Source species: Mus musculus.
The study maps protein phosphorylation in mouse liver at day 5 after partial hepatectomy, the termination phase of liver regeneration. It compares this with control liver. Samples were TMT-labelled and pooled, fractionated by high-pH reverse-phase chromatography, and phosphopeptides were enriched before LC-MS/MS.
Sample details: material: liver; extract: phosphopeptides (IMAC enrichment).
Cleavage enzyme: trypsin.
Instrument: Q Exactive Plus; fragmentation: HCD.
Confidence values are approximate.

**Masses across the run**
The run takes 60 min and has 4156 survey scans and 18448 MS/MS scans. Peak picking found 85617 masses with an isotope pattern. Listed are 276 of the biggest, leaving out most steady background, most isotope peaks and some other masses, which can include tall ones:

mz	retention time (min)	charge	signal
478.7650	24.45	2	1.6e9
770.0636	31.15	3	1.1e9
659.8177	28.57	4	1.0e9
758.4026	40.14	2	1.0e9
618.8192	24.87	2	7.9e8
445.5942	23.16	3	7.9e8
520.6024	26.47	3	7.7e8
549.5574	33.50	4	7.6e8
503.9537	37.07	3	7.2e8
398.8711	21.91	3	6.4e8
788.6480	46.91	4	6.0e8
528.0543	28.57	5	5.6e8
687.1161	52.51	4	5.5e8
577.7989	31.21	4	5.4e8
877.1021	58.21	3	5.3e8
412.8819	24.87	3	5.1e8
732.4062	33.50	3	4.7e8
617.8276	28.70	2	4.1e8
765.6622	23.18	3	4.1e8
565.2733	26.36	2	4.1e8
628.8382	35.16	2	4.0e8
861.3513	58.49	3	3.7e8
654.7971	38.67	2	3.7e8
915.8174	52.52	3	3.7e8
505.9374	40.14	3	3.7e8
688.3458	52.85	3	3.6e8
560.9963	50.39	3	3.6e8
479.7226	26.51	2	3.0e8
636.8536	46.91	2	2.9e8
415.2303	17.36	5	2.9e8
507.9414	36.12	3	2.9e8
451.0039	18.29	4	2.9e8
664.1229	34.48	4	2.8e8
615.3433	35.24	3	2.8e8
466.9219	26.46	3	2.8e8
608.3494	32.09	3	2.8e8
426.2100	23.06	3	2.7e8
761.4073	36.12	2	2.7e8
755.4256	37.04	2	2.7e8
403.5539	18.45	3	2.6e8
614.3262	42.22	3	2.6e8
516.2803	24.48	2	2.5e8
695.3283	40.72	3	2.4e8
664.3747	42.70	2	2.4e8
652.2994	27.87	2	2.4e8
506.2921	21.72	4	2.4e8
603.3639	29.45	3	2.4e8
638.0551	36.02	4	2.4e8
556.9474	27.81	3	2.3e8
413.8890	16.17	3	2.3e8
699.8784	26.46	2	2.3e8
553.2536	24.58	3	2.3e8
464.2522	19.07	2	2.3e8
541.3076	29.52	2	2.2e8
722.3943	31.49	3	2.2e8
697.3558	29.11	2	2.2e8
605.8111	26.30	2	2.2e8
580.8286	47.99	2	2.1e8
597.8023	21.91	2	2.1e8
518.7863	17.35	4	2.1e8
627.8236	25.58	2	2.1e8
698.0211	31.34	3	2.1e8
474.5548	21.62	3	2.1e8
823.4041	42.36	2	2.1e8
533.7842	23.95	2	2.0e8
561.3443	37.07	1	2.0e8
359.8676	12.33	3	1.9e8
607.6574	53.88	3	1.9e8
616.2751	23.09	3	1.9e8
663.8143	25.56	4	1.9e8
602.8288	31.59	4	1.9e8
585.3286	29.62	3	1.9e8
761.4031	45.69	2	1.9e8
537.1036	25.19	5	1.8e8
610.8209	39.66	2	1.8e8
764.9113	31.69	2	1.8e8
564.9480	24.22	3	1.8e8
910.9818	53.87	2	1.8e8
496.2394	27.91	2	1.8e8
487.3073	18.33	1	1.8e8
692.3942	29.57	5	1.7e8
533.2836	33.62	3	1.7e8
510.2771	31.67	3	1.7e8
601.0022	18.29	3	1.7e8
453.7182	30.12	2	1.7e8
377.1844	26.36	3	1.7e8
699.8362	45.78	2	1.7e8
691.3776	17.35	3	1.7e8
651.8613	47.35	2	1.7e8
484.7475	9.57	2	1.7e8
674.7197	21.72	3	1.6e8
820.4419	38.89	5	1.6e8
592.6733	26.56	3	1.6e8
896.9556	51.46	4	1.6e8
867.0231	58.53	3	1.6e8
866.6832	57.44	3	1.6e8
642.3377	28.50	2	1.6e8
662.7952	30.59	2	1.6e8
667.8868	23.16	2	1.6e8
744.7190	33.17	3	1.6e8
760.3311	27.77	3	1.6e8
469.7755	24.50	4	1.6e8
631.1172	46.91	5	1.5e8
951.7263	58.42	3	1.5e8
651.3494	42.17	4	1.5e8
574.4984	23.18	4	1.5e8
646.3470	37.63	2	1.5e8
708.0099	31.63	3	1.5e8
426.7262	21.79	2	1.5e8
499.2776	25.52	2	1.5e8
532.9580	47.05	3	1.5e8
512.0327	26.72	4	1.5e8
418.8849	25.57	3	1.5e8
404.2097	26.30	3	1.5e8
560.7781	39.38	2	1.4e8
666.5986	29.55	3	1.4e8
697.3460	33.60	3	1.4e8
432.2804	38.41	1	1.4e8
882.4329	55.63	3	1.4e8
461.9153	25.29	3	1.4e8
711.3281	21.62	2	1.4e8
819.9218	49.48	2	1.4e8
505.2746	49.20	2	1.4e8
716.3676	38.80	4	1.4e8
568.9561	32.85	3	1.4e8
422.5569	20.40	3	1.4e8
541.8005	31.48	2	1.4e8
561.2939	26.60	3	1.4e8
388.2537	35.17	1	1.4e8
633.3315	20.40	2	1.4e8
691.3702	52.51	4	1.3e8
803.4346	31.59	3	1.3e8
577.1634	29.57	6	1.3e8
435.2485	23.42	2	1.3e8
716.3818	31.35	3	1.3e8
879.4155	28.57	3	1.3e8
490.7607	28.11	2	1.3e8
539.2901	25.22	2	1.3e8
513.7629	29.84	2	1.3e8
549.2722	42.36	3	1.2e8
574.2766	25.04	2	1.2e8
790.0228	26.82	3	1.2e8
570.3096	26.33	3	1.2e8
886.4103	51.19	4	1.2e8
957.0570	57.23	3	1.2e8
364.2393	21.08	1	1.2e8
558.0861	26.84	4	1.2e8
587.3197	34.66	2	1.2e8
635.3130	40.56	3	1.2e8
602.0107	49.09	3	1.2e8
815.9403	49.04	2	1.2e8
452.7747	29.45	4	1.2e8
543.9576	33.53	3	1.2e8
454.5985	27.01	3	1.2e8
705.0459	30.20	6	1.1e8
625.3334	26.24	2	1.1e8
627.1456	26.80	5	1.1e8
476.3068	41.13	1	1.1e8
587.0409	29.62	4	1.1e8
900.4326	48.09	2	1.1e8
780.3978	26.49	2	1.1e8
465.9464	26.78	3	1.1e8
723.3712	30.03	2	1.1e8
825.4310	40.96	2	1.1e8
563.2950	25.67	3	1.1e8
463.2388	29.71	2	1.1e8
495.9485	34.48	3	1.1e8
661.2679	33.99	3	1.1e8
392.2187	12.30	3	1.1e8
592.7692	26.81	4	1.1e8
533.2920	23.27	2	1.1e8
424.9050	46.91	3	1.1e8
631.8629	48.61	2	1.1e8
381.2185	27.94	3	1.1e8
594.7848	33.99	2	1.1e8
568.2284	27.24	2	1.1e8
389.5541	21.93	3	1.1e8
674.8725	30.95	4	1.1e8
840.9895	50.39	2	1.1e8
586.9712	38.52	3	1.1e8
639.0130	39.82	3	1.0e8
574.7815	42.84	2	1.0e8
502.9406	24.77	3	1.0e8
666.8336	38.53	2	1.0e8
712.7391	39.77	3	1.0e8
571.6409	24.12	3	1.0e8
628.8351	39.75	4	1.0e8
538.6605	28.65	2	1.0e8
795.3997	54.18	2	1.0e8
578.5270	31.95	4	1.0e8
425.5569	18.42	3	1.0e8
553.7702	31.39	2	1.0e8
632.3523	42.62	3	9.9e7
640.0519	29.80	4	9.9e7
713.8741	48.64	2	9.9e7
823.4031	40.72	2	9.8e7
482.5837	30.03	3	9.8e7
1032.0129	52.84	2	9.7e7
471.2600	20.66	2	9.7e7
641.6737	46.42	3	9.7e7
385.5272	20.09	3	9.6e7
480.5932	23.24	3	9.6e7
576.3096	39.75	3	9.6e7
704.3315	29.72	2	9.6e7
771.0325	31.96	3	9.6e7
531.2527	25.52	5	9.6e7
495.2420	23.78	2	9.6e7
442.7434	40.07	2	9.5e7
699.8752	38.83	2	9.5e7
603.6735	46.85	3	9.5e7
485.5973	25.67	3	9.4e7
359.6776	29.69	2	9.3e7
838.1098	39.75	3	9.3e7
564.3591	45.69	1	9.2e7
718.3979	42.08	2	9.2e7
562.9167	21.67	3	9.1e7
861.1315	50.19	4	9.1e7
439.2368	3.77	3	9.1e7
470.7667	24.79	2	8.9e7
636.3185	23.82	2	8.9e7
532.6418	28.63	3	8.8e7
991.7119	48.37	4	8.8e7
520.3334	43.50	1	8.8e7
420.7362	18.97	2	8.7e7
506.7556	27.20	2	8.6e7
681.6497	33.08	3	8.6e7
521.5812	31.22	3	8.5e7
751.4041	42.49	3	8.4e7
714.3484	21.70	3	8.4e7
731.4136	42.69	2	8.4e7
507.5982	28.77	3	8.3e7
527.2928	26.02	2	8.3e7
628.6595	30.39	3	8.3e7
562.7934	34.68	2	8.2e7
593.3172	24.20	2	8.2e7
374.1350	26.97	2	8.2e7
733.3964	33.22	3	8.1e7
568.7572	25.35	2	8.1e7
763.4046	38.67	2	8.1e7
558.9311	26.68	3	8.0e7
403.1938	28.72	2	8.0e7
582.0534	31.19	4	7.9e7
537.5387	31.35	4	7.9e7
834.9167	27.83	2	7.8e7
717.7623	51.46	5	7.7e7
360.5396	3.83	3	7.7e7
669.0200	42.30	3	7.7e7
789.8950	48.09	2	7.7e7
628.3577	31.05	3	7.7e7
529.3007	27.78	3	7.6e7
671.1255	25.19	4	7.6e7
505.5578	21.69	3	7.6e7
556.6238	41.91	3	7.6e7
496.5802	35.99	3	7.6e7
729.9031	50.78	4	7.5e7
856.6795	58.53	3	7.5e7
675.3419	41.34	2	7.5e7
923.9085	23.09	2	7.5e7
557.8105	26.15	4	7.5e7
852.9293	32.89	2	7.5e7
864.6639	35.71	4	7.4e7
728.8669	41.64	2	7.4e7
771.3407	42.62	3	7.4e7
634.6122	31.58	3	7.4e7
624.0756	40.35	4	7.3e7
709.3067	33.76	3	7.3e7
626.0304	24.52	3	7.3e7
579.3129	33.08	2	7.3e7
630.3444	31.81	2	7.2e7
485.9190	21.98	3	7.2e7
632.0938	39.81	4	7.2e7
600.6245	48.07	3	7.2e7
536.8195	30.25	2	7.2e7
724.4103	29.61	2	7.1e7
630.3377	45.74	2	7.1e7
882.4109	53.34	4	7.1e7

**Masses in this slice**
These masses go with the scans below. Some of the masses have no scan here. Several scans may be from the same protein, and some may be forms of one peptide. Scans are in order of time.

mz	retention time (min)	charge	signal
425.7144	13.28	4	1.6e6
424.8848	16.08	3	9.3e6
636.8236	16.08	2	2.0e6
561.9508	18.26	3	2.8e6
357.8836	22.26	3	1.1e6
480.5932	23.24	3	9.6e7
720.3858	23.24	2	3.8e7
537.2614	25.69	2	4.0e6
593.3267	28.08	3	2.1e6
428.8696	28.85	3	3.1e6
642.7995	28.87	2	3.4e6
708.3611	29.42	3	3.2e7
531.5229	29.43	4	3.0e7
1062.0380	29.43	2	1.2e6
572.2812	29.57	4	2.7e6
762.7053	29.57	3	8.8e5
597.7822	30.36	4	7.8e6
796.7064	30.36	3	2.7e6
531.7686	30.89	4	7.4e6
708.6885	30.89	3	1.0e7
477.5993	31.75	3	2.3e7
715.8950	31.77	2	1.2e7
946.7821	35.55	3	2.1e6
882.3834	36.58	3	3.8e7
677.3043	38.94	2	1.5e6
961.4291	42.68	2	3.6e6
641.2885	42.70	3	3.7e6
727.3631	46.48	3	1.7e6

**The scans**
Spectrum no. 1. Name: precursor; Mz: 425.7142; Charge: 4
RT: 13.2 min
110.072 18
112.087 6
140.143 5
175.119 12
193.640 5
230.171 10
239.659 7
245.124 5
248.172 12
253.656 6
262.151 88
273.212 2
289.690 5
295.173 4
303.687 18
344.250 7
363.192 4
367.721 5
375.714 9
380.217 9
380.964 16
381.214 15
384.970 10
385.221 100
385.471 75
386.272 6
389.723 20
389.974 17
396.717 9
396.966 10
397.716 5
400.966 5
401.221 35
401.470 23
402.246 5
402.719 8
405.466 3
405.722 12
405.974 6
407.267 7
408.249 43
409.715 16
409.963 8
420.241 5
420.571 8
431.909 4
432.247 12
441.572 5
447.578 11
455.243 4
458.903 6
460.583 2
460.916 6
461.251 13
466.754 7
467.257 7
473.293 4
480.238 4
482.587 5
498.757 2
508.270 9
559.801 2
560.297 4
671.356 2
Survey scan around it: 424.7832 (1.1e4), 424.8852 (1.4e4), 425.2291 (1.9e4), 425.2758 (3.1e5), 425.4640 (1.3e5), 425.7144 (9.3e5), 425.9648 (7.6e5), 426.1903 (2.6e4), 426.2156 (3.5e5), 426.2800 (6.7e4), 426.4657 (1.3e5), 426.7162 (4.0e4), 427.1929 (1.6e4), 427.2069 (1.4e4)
Peptide candidates:
#1 [+229.1629]-RHT[+79.9663]M[+15.9949]DK[+229.1629]DSR (95%)
From: Serine/threonine-protein kinase WNK1 (Wnk1, P83741)
Interpreted peaks:
175.119  y1+
262.151  y2+
367.721  y4++
498.757  y6++
386.272  b1+
193.640  b1++
480.238  b7+++
245.124  y2-NH3+
466.754  y6-CH4SO++
253.656  b2-NH3++
303.687  b3-H3PO4++
401.221  prec-H3PO4++++
409.715  prec-CH4SO++++
110.072  Imm-H
112.087  Imm-R-NH3
230.171  tag ion
401.470  prec-H3PO4++++ 13C
409.963  prec-CH4SO++++ 13C
467.257  y6-CH4SO++ 13C

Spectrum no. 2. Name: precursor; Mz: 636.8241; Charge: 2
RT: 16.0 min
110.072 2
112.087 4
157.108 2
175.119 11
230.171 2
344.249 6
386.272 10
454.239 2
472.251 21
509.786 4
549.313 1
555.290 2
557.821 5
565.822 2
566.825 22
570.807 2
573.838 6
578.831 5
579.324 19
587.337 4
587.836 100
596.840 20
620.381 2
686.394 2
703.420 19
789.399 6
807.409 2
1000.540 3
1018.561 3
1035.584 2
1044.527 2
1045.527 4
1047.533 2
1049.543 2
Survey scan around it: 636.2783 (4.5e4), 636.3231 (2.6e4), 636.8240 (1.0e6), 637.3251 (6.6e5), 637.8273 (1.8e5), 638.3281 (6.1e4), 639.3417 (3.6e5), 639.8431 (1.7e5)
Peptide candidates:
#1 [+229.1629]-RPHT[+79.9663]PAER (98%)
From: Pleckstrin homology domain-containing family A member 7 (Plekha7, Q3UIL6)
Interpreted peaks:
175.119  y1+
472.251  y4+
386.272  b1+
620.381  b3+
157.108  y1-H2O+
454.239  y4-H2O+
555.290  y5-H3PO4+
789.399  y7-H3PO4+
703.420  b4-H3PO4+
1000.540  b7-H3PO4+
587.836  prec-H3PO4++
110.072  Imm-H
112.087  Imm-R-NH3
230.171  tag ion

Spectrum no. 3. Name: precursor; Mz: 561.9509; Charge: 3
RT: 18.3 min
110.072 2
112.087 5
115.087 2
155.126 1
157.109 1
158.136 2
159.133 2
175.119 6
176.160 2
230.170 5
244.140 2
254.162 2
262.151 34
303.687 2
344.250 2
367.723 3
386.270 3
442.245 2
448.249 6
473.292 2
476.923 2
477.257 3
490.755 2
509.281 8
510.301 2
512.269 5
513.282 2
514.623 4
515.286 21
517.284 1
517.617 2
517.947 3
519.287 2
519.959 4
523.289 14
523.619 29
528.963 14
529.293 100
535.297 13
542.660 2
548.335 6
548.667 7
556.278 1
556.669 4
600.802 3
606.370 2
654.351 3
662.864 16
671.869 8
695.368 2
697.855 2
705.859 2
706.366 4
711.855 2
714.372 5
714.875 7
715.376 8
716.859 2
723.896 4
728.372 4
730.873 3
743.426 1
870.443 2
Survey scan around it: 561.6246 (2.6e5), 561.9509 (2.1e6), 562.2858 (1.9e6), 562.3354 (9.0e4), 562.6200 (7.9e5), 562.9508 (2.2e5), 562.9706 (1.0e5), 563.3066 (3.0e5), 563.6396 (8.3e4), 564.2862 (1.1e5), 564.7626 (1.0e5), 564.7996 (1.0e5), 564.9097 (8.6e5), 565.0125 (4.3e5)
Compared with scan 1, this peptide measures about 16.00 Da lighter. Shared peaks include that scan's b1+, y1+, y2+ and y4++. Moved by the same mass, divided by the ion's charge: that scan's y6++ to 490.755.
Peptide candidates:
#1 [+229.1629]-RHT[+79.9663]MDK[+229.1629]DSR (98%)
From: Serine/threonine-protein kinase WNK1 (Wnk1, P83741)
Interpreted peaks:
175.119  y1+
262.151  y2+
367.723  y4++
490.755  y6++
386.270  b1+
654.351  b6++
711.855  b7++
157.109  y1-H2O+
244.140  y2-H2O+
600.802  y8-H3PO4++
606.370  b3-H3PO4+
303.687  b3-H3PO4++
662.864  b7-H3PO4++
706.366  b8-H3PO4++
529.293  prec-H3PO4+++
556.278  prec-NH3+++
473.292  internal DK[+229.1629]
110.072  Imm-H
112.087  Imm-R-NH3
230.170  tag ion

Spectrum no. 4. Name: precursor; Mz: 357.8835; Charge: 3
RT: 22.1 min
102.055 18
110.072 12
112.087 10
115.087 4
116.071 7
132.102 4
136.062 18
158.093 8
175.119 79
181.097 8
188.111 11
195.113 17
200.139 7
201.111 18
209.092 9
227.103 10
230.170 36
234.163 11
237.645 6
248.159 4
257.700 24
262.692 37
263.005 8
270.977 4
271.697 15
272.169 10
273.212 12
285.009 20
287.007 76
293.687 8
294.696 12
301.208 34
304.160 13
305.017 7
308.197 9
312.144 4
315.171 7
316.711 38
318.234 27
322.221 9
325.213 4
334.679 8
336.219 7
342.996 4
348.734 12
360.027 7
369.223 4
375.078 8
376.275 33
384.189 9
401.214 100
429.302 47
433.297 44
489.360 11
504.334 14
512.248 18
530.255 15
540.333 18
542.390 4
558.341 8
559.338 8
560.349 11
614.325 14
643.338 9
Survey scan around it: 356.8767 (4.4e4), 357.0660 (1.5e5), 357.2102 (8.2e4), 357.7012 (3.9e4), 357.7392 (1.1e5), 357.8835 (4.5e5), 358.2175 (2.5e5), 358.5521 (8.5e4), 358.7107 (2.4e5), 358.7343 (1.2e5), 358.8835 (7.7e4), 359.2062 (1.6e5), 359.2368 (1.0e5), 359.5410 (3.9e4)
Peptide candidates:
#1 AK[+229.1629]LEPER (95%)
From: Homogentisate 1,2-dioxygenase (Hgd, O09173)
Interpreted peaks:
175.119  y1+
304.160  y2+
401.214  y3+
201.111  y3++
530.255  y4+
643.338  y5+
429.302  b2+
542.390  b3+
271.697  b3++
336.219  b4++
158.093  y1-NH3+
384.189  y3-NH3+
512.248  y4-H2O+
262.692  b3-H2O++
102.055  Imm-E
112.087  Imm-R-NH3
230.170  tag ion

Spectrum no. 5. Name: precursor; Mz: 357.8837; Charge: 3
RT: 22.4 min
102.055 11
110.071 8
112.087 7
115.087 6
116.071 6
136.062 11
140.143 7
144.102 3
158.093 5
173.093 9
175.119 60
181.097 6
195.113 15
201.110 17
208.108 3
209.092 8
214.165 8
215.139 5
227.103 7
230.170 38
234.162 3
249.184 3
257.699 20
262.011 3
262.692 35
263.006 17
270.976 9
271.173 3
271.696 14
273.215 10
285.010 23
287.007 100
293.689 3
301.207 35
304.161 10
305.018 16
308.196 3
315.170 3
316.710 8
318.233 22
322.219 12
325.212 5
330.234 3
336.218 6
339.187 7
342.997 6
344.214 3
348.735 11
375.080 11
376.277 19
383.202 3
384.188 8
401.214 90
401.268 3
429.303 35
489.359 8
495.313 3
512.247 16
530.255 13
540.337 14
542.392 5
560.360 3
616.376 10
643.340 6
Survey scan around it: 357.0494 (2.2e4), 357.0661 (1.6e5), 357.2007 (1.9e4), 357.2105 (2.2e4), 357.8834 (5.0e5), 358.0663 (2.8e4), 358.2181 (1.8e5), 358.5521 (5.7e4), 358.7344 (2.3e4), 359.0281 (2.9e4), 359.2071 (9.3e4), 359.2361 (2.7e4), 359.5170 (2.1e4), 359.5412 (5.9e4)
Same precursor as scan 4 and at about the same time. Recurring here: scan 4's b3++, b4++, y1+, y2+, y3+, y3++, y4+ and y5+.
Peptide candidates:
#1 AK[+229.1629]LEPER (98%)
From: Homogentisate 1,2-dioxygenase (Hgd, O09173)
Interpreted peaks:
175.119  y1+
304.161  y2+
401.214  y3+
201.110  y3++
530.255  y4+
643.340  y5+
429.303  b2+
271.696  b3++
336.218  b4++
158.093  y1-NH3+
383.202  y3-H2O+
384.188  y3-NH3+
512.247  y4-H2O+
262.692  b3-H2O++
102.055  Imm-E
112.087  Imm-R-NH3
230.170  tag ion

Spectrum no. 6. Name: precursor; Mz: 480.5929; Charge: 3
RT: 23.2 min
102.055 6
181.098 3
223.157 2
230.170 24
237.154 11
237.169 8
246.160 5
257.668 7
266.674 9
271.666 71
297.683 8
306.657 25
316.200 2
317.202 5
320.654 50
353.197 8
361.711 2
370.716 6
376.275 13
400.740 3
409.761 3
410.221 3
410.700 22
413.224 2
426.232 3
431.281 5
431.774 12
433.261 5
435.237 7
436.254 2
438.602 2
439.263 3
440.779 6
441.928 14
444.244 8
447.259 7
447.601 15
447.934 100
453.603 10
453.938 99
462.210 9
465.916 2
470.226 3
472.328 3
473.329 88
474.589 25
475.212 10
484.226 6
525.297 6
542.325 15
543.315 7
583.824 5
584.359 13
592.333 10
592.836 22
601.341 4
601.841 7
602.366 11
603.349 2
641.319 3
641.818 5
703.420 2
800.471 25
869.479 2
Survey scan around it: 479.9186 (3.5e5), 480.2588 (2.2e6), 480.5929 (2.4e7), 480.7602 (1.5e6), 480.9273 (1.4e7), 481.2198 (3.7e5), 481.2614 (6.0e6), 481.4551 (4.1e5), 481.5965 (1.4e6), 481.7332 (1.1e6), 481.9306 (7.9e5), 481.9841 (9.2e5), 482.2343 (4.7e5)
Peptide candidates:
#1 [+229.1629]-SRS[+79.9663]PTEPK[+229.1629] (99%)
From: Homogentisate 1,2-dioxygenase (Hgd, O09173)
Interpreted peaks:
376.275  y1+
473.329  y2+
237.169  y2++
602.366  y3+
703.420  y4+
800.471  y5+
400.740  y5++
317.202  b1+
237.154  b2++
320.654  b3++
484.226  b6++
584.359  y3-H2O+
542.325  b3-H3PO4+
271.666  b3-H3PO4++
370.716  b5-H3PO4++
410.700  b5-H2O++
435.237  b6-H3PO4++
447.934  prec-H3PO4+++
474.589  prec-H2O+++
102.055  Imm-E
230.170  tag ion

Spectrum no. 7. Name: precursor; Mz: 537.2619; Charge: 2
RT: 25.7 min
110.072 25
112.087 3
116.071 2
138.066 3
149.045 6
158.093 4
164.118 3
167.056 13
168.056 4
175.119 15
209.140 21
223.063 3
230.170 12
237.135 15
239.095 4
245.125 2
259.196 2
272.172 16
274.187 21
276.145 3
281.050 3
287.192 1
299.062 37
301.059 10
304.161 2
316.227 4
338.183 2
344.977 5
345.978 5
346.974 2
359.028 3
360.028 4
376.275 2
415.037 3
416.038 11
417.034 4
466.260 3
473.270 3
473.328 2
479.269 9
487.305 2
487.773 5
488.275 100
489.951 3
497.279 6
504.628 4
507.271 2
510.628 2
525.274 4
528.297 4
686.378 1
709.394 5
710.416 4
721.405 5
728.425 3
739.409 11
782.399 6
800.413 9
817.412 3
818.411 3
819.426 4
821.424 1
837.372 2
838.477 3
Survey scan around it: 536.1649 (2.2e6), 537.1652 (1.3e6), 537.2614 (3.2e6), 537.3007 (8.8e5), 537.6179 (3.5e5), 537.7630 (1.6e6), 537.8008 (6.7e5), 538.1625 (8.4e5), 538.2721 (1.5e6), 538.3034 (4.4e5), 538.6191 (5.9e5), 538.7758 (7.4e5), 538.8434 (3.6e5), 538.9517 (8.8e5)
Peptide candidates: no peptide assigned

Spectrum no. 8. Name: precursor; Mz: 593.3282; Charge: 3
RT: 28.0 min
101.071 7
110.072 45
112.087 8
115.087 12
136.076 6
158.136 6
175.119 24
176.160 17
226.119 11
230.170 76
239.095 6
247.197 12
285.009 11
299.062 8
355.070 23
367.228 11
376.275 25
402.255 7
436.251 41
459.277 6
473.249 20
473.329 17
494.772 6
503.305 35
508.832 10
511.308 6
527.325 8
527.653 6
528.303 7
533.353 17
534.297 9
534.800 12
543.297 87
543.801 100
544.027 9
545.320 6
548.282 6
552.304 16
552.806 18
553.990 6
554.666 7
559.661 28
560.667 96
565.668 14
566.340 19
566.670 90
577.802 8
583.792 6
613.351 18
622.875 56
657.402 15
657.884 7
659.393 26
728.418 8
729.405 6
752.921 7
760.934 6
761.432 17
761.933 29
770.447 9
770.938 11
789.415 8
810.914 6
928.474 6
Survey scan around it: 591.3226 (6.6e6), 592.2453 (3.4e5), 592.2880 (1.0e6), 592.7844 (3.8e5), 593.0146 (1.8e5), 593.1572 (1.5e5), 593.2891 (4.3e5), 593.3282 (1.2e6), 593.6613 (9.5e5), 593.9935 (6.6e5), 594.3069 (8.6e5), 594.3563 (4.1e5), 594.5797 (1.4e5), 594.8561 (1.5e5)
Peptide candidates:
#1 [+229.1629]-HS[+79.9663]PMK[+229.1629]PGEK[+229.1629] (99%)
From: DNA ligase 3 (Lig3, P97386)
Interpreted peaks:
376.275  y1+
659.393  y4+
508.832  y5++
622.875  y7++
367.228  b1+
436.251  b2-H3PO4+
511.308  b5-H3PO4++
560.667  prec-H3PO4+++
110.072  Imm-H
230.170  tag ion

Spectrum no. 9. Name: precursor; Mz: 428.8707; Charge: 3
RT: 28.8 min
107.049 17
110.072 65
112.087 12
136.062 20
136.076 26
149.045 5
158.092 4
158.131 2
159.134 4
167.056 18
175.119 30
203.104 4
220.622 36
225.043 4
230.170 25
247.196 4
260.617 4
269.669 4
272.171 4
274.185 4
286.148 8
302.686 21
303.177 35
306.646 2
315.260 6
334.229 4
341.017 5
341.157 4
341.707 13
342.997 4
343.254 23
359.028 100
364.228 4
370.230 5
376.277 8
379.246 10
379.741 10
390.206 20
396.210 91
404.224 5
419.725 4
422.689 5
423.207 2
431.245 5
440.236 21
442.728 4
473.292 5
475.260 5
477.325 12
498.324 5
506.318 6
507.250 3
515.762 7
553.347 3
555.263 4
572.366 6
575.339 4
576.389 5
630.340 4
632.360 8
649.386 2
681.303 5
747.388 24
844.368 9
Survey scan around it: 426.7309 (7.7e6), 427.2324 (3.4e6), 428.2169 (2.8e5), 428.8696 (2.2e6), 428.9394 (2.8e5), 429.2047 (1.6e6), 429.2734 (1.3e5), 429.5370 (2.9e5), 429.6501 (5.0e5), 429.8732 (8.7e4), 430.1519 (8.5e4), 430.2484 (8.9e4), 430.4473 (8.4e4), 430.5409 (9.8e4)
Peptide candidates:
#1 [+229.1629]-LYS[+79.9663]GDHQR (99%)
From: Pleckstrin homology domain-containing family A member 7 (Plekha7, Q3UIL6)
Interpreted peaks:
175.119  y1+
303.177  y2+
440.236  y3+
220.622  y3++
555.263  y4+
306.646  y5++
343.254  b1+
506.318  b2+
158.092  y1-NH3+
286.148  y2-NH3+
423.207  y3-NH3+
681.303  y6-H3PO4+
341.157  y6-H3PO4++
844.368  y7-H3PO4+
422.689  y7-H3PO4++
575.339  b3-H3PO4+
632.360  b4-H3PO4+
747.388  b5-H3PO4+
442.728  b6-H3PO4++
315.260  a1+
396.210  prec-H3PO4+++
110.072  Imm-H
112.087  Imm-R-NH3
136.076  Imm-Y
230.170  tag ion

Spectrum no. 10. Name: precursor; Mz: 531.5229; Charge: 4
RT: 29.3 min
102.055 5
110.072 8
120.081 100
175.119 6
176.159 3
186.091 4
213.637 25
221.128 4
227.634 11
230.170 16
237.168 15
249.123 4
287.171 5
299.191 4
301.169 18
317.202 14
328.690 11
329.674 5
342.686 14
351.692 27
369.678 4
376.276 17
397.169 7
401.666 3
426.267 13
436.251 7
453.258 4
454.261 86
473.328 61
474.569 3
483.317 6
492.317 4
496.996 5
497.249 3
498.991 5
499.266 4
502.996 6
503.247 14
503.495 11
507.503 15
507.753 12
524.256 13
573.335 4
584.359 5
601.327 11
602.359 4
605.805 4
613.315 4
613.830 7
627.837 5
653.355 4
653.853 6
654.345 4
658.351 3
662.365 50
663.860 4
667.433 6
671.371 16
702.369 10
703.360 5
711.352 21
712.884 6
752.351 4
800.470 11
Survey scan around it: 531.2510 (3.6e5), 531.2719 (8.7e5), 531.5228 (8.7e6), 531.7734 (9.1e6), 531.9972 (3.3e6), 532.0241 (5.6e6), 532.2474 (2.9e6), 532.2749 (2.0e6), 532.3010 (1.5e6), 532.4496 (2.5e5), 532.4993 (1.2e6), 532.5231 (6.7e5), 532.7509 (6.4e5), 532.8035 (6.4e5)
Against scan 6, the neutral mass is about 683.31 Da heavier. Recurring here: scan 6's b1+, y1+, y2+, y2++ and y5+.
Peptide candidates:
#1 [+229.1629]-SHFTPNSRS[+79.9663]PTEPK[+229.1629] (80%)
#2 [+229.1629]-SHFTPNS[+79.9663]RSPTEPK[+229.1629] (15%)
From: Homogentisate 1,2-dioxygenase (Hgd, O09173)
Interpreted peaks under the best match:
376.276  y1+
473.328  y2+
237.168  y2++
800.470  y5+
605.805  y8++
711.352  y10++
474.569  y10+++
317.202  b1+
454.261  b2+
227.634  b2++
601.327  b3+
301.169  b3++
351.692  b4++
584.359  y3-H2O+
662.365  y10-H3PO4++
712.884  y11-H3PO4++
436.251  b2-H2O+
342.686  b4-H2O++
613.315  b9-H3PO4++
752.351  b11-H2O++
426.267  a2+
573.335  a3+
221.128  internal FT-CO
249.123  internal FT
102.055  Imm-E
110.072  Imm-H
120.081  Imm-F
230.170  tag ion

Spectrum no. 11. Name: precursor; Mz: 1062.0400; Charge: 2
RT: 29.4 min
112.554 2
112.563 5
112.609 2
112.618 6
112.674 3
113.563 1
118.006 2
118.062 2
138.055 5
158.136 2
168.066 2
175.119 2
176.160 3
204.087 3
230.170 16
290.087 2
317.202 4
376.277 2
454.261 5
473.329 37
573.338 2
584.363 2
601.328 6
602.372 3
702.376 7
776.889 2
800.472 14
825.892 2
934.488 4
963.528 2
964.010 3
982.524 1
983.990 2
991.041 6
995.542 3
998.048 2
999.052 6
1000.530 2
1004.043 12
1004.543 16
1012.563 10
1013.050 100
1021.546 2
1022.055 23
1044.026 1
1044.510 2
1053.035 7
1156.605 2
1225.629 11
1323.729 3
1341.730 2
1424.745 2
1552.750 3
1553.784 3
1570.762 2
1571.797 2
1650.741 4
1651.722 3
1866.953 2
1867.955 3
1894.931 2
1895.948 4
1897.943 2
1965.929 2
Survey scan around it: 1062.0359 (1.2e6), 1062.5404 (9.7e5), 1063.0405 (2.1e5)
Compared with scan 6, this peptide measures about 683.31 Da heavier. Shared peaks include scan 6's b1+, y1+, y2+, y3+ and y5+.
Peptide candidates:
#1 [+229.1629]-SHFTPNSRS[+79.9663]PTEPK[+229.1629] (98%)
From: Homogentisate 1,2-dioxygenase (Hgd, O09173)
Interpreted peaks:
376.277  y1+
473.329  y2+
602.372  y3+
800.472  y5+
317.202  b1+
454.261  b2+
601.328  b3+
702.376  b4+
1156.605  b8+
1650.741  b12+
584.363  y3-H2O+
1323.729  y10-H3PO4+
1225.629  b9-H3PO4+
776.889  b12-H3PO4++
573.338  a3+
1013.050  prec-H3PO4++
1053.035  prec-H2O++
230.170  tag ion

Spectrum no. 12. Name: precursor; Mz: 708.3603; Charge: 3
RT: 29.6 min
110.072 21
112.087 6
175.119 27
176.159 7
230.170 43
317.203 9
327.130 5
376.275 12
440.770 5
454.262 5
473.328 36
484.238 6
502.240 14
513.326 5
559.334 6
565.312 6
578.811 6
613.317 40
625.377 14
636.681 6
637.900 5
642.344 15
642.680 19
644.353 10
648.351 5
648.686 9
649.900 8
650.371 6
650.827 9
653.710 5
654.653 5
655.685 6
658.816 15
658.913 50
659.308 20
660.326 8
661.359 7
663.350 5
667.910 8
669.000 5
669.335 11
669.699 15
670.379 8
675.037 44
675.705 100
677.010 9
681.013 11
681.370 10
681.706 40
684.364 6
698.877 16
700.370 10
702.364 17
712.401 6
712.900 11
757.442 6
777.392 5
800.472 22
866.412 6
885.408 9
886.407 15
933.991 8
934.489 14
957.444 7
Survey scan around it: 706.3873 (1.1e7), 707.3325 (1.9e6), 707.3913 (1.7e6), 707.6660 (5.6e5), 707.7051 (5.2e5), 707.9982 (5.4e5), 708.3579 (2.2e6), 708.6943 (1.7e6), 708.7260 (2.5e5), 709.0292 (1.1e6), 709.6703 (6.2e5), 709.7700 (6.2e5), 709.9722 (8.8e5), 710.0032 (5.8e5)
The same neutral mass as scan 11, at another charge and at about the same time. Recurring here: that scan's b1+, b2+, y1+, y2+ and y5+.
Peptide candidates:
#1 [+229.1629]-SHFTPNSRS[+79.9663]PTEPK[+229.1629] (98%)
From: Homogentisate 1,2-dioxygenase (Hgd, O09173)
Interpreted peaks:
376.275  y1+
473.328  y2+
800.472  y5+
484.238  y6++
317.203  b1+
454.262  b2+
578.811  b8++
684.364  b4-H2O+
613.317  b9-H3PO4++
675.705  prec-H3PO4+++
110.072  Imm-H
112.087  Imm-R-NH3
230.170  tag ion

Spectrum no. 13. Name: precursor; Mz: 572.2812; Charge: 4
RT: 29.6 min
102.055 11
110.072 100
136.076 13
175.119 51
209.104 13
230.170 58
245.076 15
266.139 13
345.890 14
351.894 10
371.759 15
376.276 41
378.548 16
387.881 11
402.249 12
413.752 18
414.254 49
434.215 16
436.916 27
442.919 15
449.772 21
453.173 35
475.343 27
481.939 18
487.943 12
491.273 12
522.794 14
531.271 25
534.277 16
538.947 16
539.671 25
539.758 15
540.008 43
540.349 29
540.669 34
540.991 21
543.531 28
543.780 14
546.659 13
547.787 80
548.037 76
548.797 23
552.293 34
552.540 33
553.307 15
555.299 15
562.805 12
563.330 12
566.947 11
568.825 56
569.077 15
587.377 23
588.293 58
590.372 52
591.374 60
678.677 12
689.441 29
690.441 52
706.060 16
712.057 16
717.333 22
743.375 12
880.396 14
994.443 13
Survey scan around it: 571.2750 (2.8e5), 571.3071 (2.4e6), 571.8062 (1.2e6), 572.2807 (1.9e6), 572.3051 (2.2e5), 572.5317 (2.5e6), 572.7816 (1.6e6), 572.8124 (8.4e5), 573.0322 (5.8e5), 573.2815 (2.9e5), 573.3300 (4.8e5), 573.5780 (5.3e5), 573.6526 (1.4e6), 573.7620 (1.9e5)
Peptide candidates:
#1 [+229.1629]-RGS[+79.9663]K[+229.1629]GHMNYEGPGMAR (98%)
From: Serine/threonine-protein kinase WNK1 (Wnk1, P83741)
Interpreted peaks:
175.119  y1+
434.215  y4+
531.271  y5+
266.139  y5++
588.293  y6+
717.333  y7+
880.396  y8+
994.443  y9+
387.881  b6+++
566.947  b10+++
547.787  prec-H3PO4++++
102.055  Imm-E
110.072  Imm-H
136.076  Imm-Y
230.170  tag ion
548.037  prec-H3PO4++++ 13C

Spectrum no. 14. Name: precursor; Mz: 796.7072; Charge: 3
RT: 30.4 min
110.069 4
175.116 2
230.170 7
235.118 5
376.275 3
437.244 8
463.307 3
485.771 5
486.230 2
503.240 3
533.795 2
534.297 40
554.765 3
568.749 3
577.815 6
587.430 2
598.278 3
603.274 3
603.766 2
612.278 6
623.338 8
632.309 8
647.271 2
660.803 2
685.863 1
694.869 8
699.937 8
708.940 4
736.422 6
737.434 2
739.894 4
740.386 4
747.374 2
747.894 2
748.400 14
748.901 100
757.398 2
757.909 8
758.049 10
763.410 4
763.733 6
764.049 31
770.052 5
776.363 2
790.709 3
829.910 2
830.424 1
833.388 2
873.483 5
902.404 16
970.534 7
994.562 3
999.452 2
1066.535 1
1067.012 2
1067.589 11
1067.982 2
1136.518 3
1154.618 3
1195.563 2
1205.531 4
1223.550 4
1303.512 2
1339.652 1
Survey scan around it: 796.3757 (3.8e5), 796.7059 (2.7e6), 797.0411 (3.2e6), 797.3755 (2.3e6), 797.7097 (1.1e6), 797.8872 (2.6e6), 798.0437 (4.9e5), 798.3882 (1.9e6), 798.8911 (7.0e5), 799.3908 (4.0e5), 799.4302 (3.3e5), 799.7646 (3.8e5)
Peptide candidates:
#1 [+229.1629]-GTEDGSGS[+79.9663]PHSPPHLC[+57.0215]SK[+229.1629] (99%)
From: Serine/threonine-protein kinase WNK1 (Wnk1, P83741)
Interpreted peaks:
376.275  y1+
463.307  y2+
623.338  y3+
736.422  y4+
873.483  y5+
437.244  y5++
970.534  y6+
485.771  y6++
1067.589  y7+
534.297  y7++
1154.618  y8+
577.815  y8++
694.869  y10++
632.309  b4+
776.363  b6+
833.388  b7+
685.863  y10-H2O++
829.910  y14-H3PO4++
902.404  b8-H3PO4+
999.452  b9-H3PO4+
1136.518  b10-H3PO4+
1223.550  b11-H3PO4+
1303.512  b11-H2O+
612.278  b11-H3PO4++
660.803  b12-H3PO4++
764.049  prec-H3PO4+++
790.709  prec-H2O+++
235.118  internal PH
110.069  Imm-H
230.170  tag ion

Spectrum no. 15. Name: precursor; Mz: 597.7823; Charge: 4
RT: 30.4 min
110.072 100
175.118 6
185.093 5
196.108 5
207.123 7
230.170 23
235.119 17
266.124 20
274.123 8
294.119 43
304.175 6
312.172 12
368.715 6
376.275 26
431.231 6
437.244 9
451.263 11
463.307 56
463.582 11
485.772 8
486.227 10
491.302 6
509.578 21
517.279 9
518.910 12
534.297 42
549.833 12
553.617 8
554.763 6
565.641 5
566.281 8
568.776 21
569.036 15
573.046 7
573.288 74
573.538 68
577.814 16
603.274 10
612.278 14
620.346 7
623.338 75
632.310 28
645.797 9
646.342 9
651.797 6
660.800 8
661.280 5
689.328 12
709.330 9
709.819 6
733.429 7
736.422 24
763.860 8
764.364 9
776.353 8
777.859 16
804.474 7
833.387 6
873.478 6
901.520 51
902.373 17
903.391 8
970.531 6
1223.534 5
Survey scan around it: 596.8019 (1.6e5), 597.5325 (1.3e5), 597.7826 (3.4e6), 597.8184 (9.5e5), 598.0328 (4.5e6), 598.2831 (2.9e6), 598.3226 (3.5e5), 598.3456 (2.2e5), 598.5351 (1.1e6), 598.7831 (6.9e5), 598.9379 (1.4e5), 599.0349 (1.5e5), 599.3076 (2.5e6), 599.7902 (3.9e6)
Same neutral mass as scan 14, at another charge and at about the same time. Recurring here: scan 14's y3+, y4+, y5+, y5++, y6+, y6++, y7++ and y8++.
Peptide candidates:
#1 [+229.1629]-GTEDGSGS[+79.9663]PHSPPHLC[+57.0215]SK[+229.1629] (95%)
From: Serine/threonine-protein kinase WNK1 (Wnk1, P83741)
Interpreted peaks:
376.275  y1+
463.307  y2+
623.338  y3+
312.172  y3++
736.422  y4+
368.715  y4++
873.478  y5+
437.244  y5++
970.531  y6+
485.772  y6++
534.297  y7++
577.814  y8++
646.342  y9++
431.231  y9+++
463.582  y10+++
517.279  b3+
632.310  b4+
689.328  b5+
833.387  b7+
612.278  b11-H3PO4++
660.800  b12-H3PO4++
709.330  b13-H3PO4++
777.859  b14-H3PO4++
573.288  prec-H3PO4++++
185.093  internal SP
207.123  internal PH-CO
235.119  internal PH
274.123  internal LC[+57.0215]
110.072  Imm-H
230.170  tag ion
573.538  prec-H3PO4++++ 13C

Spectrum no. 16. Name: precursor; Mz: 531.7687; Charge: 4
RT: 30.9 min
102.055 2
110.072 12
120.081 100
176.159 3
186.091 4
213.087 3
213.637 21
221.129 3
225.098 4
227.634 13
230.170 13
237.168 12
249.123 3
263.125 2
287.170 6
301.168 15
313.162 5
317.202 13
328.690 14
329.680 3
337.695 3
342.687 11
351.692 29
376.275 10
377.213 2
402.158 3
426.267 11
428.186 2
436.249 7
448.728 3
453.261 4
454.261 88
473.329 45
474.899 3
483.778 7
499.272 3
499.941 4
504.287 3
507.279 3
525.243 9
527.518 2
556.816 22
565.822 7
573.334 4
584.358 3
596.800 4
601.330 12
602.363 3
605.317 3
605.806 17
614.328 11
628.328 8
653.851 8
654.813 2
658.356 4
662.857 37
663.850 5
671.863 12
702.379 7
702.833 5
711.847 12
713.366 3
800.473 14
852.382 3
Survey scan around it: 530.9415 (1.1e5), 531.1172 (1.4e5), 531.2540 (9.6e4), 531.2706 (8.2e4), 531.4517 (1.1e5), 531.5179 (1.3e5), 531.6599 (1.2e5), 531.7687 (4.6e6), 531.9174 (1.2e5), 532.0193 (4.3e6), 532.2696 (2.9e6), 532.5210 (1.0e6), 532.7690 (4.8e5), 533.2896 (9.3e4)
Relative to scan 11, this peptide measures about 0.98 Da heavier. Shared peaks include scan 11's b1+, b2+, b3+, b4+, y1+, y2+ and y5+.
Peptide candidates:
#1 [+229.1629]-SHFTPN[+0.9840]S[+79.9663]RSPTEPK[+229.1629] (90%)
From: Homogentisate 1,2-dioxygenase (Hgd, O09173)
Interpreted peaks:
376.275  y1+
473.329  y2+
237.168  y2++
800.473  y5+
605.806  y8++
711.847  y10++
474.899  y10+++
317.202  b1+
454.261  b2+
227.634  b2++
601.330  b3+
301.168  b3++
702.379  b4+
351.692  b4++
584.358  y3-H2O+
556.816  y8-H3PO4++
596.800  y8-H2O++
614.328  y9-H3PO4++
662.857  y10-H3PO4++
702.833  y10-H2O++
436.249  b2-H2O+
342.687  b4-H2O++
448.728  b6-H2O++
426.267  a2+
573.334  a3+
507.279  prec-H3PO4++++
527.518  prec-NH3++++
213.087  internal PN[+0.9840]
221.129  internal FT-CO
249.123  internal FT
102.055  Imm-E
110.072  Imm-H
120.081  Imm-F
230.170  tag ion

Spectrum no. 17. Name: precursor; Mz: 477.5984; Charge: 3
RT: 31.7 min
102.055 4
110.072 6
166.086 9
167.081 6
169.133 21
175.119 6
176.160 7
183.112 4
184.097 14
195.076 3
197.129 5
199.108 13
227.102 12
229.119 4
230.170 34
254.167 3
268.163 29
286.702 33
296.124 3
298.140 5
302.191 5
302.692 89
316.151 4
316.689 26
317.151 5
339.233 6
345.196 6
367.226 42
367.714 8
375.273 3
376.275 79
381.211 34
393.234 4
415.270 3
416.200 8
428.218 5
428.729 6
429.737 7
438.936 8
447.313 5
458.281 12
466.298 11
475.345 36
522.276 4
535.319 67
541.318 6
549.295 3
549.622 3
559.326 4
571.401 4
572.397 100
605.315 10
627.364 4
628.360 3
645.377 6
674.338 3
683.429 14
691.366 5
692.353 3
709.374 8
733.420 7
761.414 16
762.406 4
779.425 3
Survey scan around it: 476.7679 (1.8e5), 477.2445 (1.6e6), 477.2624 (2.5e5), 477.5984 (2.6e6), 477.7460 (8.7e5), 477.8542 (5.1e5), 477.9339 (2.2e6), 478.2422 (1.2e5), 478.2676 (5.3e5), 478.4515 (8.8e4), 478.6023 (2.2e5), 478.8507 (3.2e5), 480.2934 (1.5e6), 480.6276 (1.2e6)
Peptide candidates:
#1 [+229.1629]-HVS[+79.9663]PEPVK[+229.1629] (99%)
From: Proliferation marker protein Ki-67 (Mki67, E9PVX6)
Interpreted peaks:
376.275  y1+
475.345  y2+
572.397  y3+
286.702  y3++
367.226  b1+
466.298  b2+
317.151  b3++
683.429  y4-H2O+
535.319  b3-H3PO4+
268.163  b3-H3PO4++
316.689  b4-H3PO4++
761.414  b5-H3PO4+
381.211  b5-H3PO4++
429.737  b6-H3PO4++
339.233  a1+
169.133  internal PV-CO
197.129  internal PV
199.108  internal PE-CO
227.102  internal PE
102.055  Imm-E
110.072  Imm-H
230.170  tag ion

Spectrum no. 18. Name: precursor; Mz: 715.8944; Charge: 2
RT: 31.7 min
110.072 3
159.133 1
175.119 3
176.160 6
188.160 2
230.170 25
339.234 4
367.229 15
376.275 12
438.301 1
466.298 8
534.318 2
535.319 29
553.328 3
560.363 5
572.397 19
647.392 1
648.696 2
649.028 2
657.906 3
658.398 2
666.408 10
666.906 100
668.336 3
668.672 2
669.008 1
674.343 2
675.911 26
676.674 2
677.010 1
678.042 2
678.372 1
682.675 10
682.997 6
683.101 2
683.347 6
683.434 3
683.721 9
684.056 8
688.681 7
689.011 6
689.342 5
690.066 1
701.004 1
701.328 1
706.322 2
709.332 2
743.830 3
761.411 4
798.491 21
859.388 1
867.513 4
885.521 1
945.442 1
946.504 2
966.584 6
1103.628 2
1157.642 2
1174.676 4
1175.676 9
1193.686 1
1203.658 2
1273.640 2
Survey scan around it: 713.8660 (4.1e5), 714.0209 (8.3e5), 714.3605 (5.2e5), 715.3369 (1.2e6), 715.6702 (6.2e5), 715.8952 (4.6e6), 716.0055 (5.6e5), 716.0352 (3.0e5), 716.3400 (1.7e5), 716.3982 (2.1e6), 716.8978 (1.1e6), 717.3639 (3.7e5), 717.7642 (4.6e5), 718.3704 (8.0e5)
Same neutral mass as scan 17, at another charge and at about the same time. Recurring here: that scan's b1+, b2+, y1+ and y3+.
Peptide candidates:
#1 [+229.1629]-HVS[+79.9663]PEPVK[+229.1629] (99%)
From: Proliferation marker protein Ki-67 (Mki67, E9PVX6)
Interpreted peaks:
376.275  y1+
572.397  y3+
798.491  y5+
367.229  b1+
466.298  b2+
859.388  b5+
683.434  y4-H2O+
867.513  y6-H3PO4+
966.584  y7-H3PO4+
535.319  b3-H3PO4+
761.411  b5-H3PO4+
339.234  a1+
438.301  a2+
666.906  prec-H3PO4++
110.072  Imm-H
230.170  tag ion

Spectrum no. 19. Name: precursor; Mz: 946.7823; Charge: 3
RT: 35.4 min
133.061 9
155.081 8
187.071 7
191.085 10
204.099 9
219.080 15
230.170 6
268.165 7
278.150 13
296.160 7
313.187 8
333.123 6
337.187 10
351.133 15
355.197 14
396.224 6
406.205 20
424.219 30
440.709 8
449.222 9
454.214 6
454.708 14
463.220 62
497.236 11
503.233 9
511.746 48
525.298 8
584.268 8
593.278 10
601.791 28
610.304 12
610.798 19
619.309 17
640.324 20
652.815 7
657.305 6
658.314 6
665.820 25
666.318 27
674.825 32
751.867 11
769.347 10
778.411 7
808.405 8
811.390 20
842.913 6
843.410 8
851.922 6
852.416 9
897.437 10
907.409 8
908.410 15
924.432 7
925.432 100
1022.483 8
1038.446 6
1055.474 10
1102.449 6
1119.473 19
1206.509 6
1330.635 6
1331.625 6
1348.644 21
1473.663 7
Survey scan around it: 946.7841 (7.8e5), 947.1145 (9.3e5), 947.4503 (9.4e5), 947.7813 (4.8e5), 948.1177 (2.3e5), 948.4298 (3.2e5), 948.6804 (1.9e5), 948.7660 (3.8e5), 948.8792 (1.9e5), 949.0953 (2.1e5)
Peptide candidates:
#1 [+229.1629]-GPTQM[+15.9949]PC[+57.0215]NSLQPEQVDSFQSSPR picked at isotope +3 (30%)
#2 [+229.1629]-MNMNMGVNVAAHHGPGAFFRYMR picked at isotope +1 (15%)
From: Proliferation marker protein Ki-67 (Mki67, E9PVX6), if the peptide is right
Interpreted peaks under the best match:
808.405  y7+
1022.483  y9+
511.746  y9++
1331.625  b10+
503.233  y9-NH3++
230.170  tag ion

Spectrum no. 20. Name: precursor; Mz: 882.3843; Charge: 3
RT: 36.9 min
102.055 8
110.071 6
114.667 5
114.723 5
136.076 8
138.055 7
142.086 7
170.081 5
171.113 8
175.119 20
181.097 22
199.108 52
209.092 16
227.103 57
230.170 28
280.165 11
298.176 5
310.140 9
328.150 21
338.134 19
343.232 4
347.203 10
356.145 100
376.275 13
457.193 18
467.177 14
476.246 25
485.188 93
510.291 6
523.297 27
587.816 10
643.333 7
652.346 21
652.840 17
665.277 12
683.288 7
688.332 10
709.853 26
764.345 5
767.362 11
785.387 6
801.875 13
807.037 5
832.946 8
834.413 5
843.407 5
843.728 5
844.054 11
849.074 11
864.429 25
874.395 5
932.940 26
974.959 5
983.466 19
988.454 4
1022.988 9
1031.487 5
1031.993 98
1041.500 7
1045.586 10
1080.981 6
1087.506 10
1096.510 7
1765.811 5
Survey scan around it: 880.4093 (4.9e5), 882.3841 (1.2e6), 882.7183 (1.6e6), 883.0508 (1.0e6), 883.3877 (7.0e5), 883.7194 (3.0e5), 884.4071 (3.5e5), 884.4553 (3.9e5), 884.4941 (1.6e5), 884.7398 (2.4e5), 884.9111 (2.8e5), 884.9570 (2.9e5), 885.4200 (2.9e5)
Peptide candidates: unassigned

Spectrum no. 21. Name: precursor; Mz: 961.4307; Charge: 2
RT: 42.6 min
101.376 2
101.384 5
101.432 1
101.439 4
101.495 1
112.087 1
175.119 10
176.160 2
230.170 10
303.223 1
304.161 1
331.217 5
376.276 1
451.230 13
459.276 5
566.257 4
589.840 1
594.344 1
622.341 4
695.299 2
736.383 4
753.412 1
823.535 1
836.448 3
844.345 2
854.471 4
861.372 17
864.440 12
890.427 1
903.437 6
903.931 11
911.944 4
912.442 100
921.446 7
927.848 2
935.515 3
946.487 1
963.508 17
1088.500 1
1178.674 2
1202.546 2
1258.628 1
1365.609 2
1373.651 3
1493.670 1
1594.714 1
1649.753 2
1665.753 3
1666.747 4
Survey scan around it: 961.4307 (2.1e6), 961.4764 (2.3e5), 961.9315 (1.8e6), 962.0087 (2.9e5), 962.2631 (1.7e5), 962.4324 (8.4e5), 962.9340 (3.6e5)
Peptide candidates:
#1 [+229.1629]-TQYNQVPS[+79.9663]EDFER (99%)
From: Coxsackievirus and adenovirus receptor homolog (Cxadr, P97792)
Interpreted peaks:
175.119  y1+
304.161  y2+
451.230  y3+
566.257  y4+
695.299  y5+
331.217  b1+
459.276  b2+
622.341  b3+
736.383  b4+
864.440  b5+
963.508  b6+
861.372  y7-H3PO4+
1088.500  y9-H3PO4+
1202.546  y10-H3PO4+
1365.609  y11-H3PO4+
1493.670  y12-H3PO4+
946.487  b6-NH3+
1258.628  b9-H3PO4+
1373.651  b10-H3PO4+
1649.753  b12-H3PO4+
303.223  a1+
594.344  a3+
836.448  a5+
935.515  a6+
912.442  prec-H3PO4++
112.087  Imm-R-NH3
230.170  tag ion

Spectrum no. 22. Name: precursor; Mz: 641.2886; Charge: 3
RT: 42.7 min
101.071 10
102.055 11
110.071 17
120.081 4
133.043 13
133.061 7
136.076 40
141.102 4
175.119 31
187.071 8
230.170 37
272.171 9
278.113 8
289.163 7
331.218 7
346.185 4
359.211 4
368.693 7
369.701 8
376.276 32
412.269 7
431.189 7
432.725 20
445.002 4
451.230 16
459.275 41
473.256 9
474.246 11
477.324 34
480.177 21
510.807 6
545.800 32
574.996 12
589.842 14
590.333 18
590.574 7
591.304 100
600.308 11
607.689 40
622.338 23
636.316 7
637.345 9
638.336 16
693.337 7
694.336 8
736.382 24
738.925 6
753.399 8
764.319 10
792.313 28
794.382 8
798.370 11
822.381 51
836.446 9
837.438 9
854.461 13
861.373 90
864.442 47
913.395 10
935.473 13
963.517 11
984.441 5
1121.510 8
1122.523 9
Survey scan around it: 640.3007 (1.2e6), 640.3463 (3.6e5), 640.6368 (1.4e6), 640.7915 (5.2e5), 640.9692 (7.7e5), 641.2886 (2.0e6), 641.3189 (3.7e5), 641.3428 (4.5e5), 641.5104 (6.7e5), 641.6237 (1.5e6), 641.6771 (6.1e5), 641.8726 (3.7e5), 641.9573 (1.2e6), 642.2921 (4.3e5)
Same neutral mass as scan 21, at another charge and at about the same time. Shared peaks include scan 21's b1+, b2+, b3+, b4+, b5+, b6+, y1+ and y3+.
Peptide candidates:
#1 [+229.1629]-TQYNQVPS[+79.9663]EDFER (99%)
From: Coxsackievirus and adenovirus receptor homolog (Cxadr, P97792)
Interpreted peaks:
175.119  y1+
451.230  y3+
480.177  y7++
331.218  b1+
459.275  b2+
622.338  b3+
736.382  b4+
864.442  b5+
963.517  b6+
764.319  y6-H3PO4+
861.373  y7-H3PO4+
431.189  y7-H3PO4++
836.446  a5+
101.071  Imm-Q
102.055  Imm-E
120.081  Imm-F
136.076  Imm-Y
230.170  tag ion

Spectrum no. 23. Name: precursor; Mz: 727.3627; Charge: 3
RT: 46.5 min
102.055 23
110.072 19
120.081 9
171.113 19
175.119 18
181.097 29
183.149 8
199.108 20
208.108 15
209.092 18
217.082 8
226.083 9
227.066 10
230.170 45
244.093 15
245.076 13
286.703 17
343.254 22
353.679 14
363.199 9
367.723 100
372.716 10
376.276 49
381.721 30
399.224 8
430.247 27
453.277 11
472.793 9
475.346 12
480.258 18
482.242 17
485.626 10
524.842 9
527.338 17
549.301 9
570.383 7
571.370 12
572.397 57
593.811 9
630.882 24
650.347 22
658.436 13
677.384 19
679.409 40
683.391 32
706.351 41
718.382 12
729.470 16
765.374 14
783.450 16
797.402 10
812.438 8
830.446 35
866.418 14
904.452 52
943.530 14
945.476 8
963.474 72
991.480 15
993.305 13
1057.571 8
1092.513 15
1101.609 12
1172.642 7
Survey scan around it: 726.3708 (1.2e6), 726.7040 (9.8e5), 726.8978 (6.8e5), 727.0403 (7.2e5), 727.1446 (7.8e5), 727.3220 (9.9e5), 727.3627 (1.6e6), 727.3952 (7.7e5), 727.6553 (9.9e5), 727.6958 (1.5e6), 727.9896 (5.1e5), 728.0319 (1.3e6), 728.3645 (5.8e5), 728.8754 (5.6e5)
Peptide candidates:
#1 [+229.1629]-LPSSS[+79.9663]PPLEPTDTSVTSR (70%)
#2 [+229.1629]-LPSS[+79.9663]SPPLEPTDTSVTSR (25%)
From: Proliferation marker protein Ki-67 (Mki67, E9PVX6)
Interpreted peaks under the best match:
175.119  y1+
363.199  y3+
549.301  y5+
650.347  y6+
765.374  y7+
866.418  y8+
963.474  y9+
482.242  y9++
1092.513  y10+
343.254  b1+
527.338  b3+
683.391  b5-H3PO4+
102.055  Imm-E
230.170  tag ion

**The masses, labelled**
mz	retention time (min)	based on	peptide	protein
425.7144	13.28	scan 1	[+229.1629]-RHT[+79.9663]M[+15.9949]DK[+229.1629]DSR	Wnk1
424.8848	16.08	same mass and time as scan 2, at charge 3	[+229.1629]-RPHT[+79.9663]PAER	Plekha7
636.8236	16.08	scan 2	[+229.1629]-RPHT[+79.9663]PAER	Plekha7
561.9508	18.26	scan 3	[+229.1629]-RHT[+79.9663]MDK[+229.1629]DSR	Wnk1
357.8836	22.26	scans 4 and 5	AK[+229.1629]LEPER	Hgd
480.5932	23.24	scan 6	[+229.1629]-SRS[+79.9663]PTEPK[+229.1629]	Hgd
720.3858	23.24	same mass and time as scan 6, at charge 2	[+229.1629]-SRS[+79.9663]PTEPK[+229.1629]	Hgd
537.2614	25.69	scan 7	unknown	-
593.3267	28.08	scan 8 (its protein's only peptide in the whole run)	[+229.1629]-HS[+79.9663]PMK[+229.1629]PGEK[+229.1629]	Lig3 (rests on one peptide)
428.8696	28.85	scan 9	[+229.1629]-LYS[+79.9663]GDHQR	Plekha7
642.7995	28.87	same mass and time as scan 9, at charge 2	[+229.1629]-LYS[+79.9663]GDHQR	Plekha7
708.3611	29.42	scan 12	[+229.1629]-SHFTPNSRS[+79.9663]PTEPK[+229.1629]	Hgd
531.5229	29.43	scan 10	[+229.1629]-SHFTPNSRS[+79.9663]PTEPK[+229.1629] (site uncertain)	Hgd
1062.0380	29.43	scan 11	[+229.1629]-SHFTPNSRS[+79.9663]PTEPK[+229.1629]	Hgd
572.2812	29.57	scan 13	[+229.1629]-RGS[+79.9663]K[+229.1629]GHMNYEGPGMAR	Wnk1
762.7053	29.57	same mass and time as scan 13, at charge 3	[+229.1629]-RGS[+79.9663]K[+229.1629]GHMNYEGPGMAR	Wnk1
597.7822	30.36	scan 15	[+229.1629]-GTEDGSGS[+79.9663]PHSPPHLC[+57.0215]SK[+229.1629]	Wnk1
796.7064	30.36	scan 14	[+229.1629]-GTEDGSGS[+79.9663]PHSPPHLC[+57.0215]SK[+229.1629]	Wnk1
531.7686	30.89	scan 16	[+229.1629]-SHFTPN[+0.9840]S[+79.9663]RSPTEPK[+229.1629]	Hgd
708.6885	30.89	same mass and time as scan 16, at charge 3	[+229.1629]-SHFTPN[+0.9840]S[+79.9663]RSPTEPK[+229.1629]	Hgd
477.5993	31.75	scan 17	[+229.1629]-HVS[+79.9663]PEPVK[+229.1629]	Mki67
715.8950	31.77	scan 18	[+229.1629]-HVS[+79.9663]PEPVK[+229.1629]	Mki67
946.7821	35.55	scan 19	[+229.1629]-GPTQM[+15.9949]PC[+57.0215]NSLQPEQVDSFQSSPR picked at isotope +3 (only a guess)	Mki67, if the peptide is right
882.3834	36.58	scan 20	unknown	-
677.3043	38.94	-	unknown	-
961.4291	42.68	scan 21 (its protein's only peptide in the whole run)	[+229.1629]-TQYNQVPS[+79.9663]EDFER	Cxadr (rests on one peptide)
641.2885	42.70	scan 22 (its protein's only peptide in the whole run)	[+229.1629]-TQYNQVPS[+79.9663]EDFER	Cxadr (rests on one peptide)
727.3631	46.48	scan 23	[+229.1629]-LPSSS[+79.9663]PPLEPTDTSVTSR (site uncertain)	Mki67

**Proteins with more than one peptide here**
- Scans 1, 3, 13, 14 and 15: 3 peptides of Serine/threonine-protein kinase WNK1 (Wnk1, P83741). These scans cover residues 56-64, 2017-2034 and 2263-2278 of its 2377 residues.
- Scans 2 and 9: 2 peptides of Pleckstrin homology domain-containing family A member 7 (Plekha7, Q3UIL6). These scans cover residues 583-590 and 1058-1065 of its 1118 residues.
- Scans 4, 5, 6, 10, 11, 12 and 16: 3 peptides of Homogentisate 1,2-dioxygenase (Hgd, O09173). These scans cover residues 384-390 and 432-445 of its 445 residues.
- Scans 17, 18 and 23: 2 peptides of Proliferation marker protein Ki-67 (Mki67, E9PVX6). These scans cover residues 2421-2438 and 2978-2985 of its 3177 residues. Scan 19 may belong here too.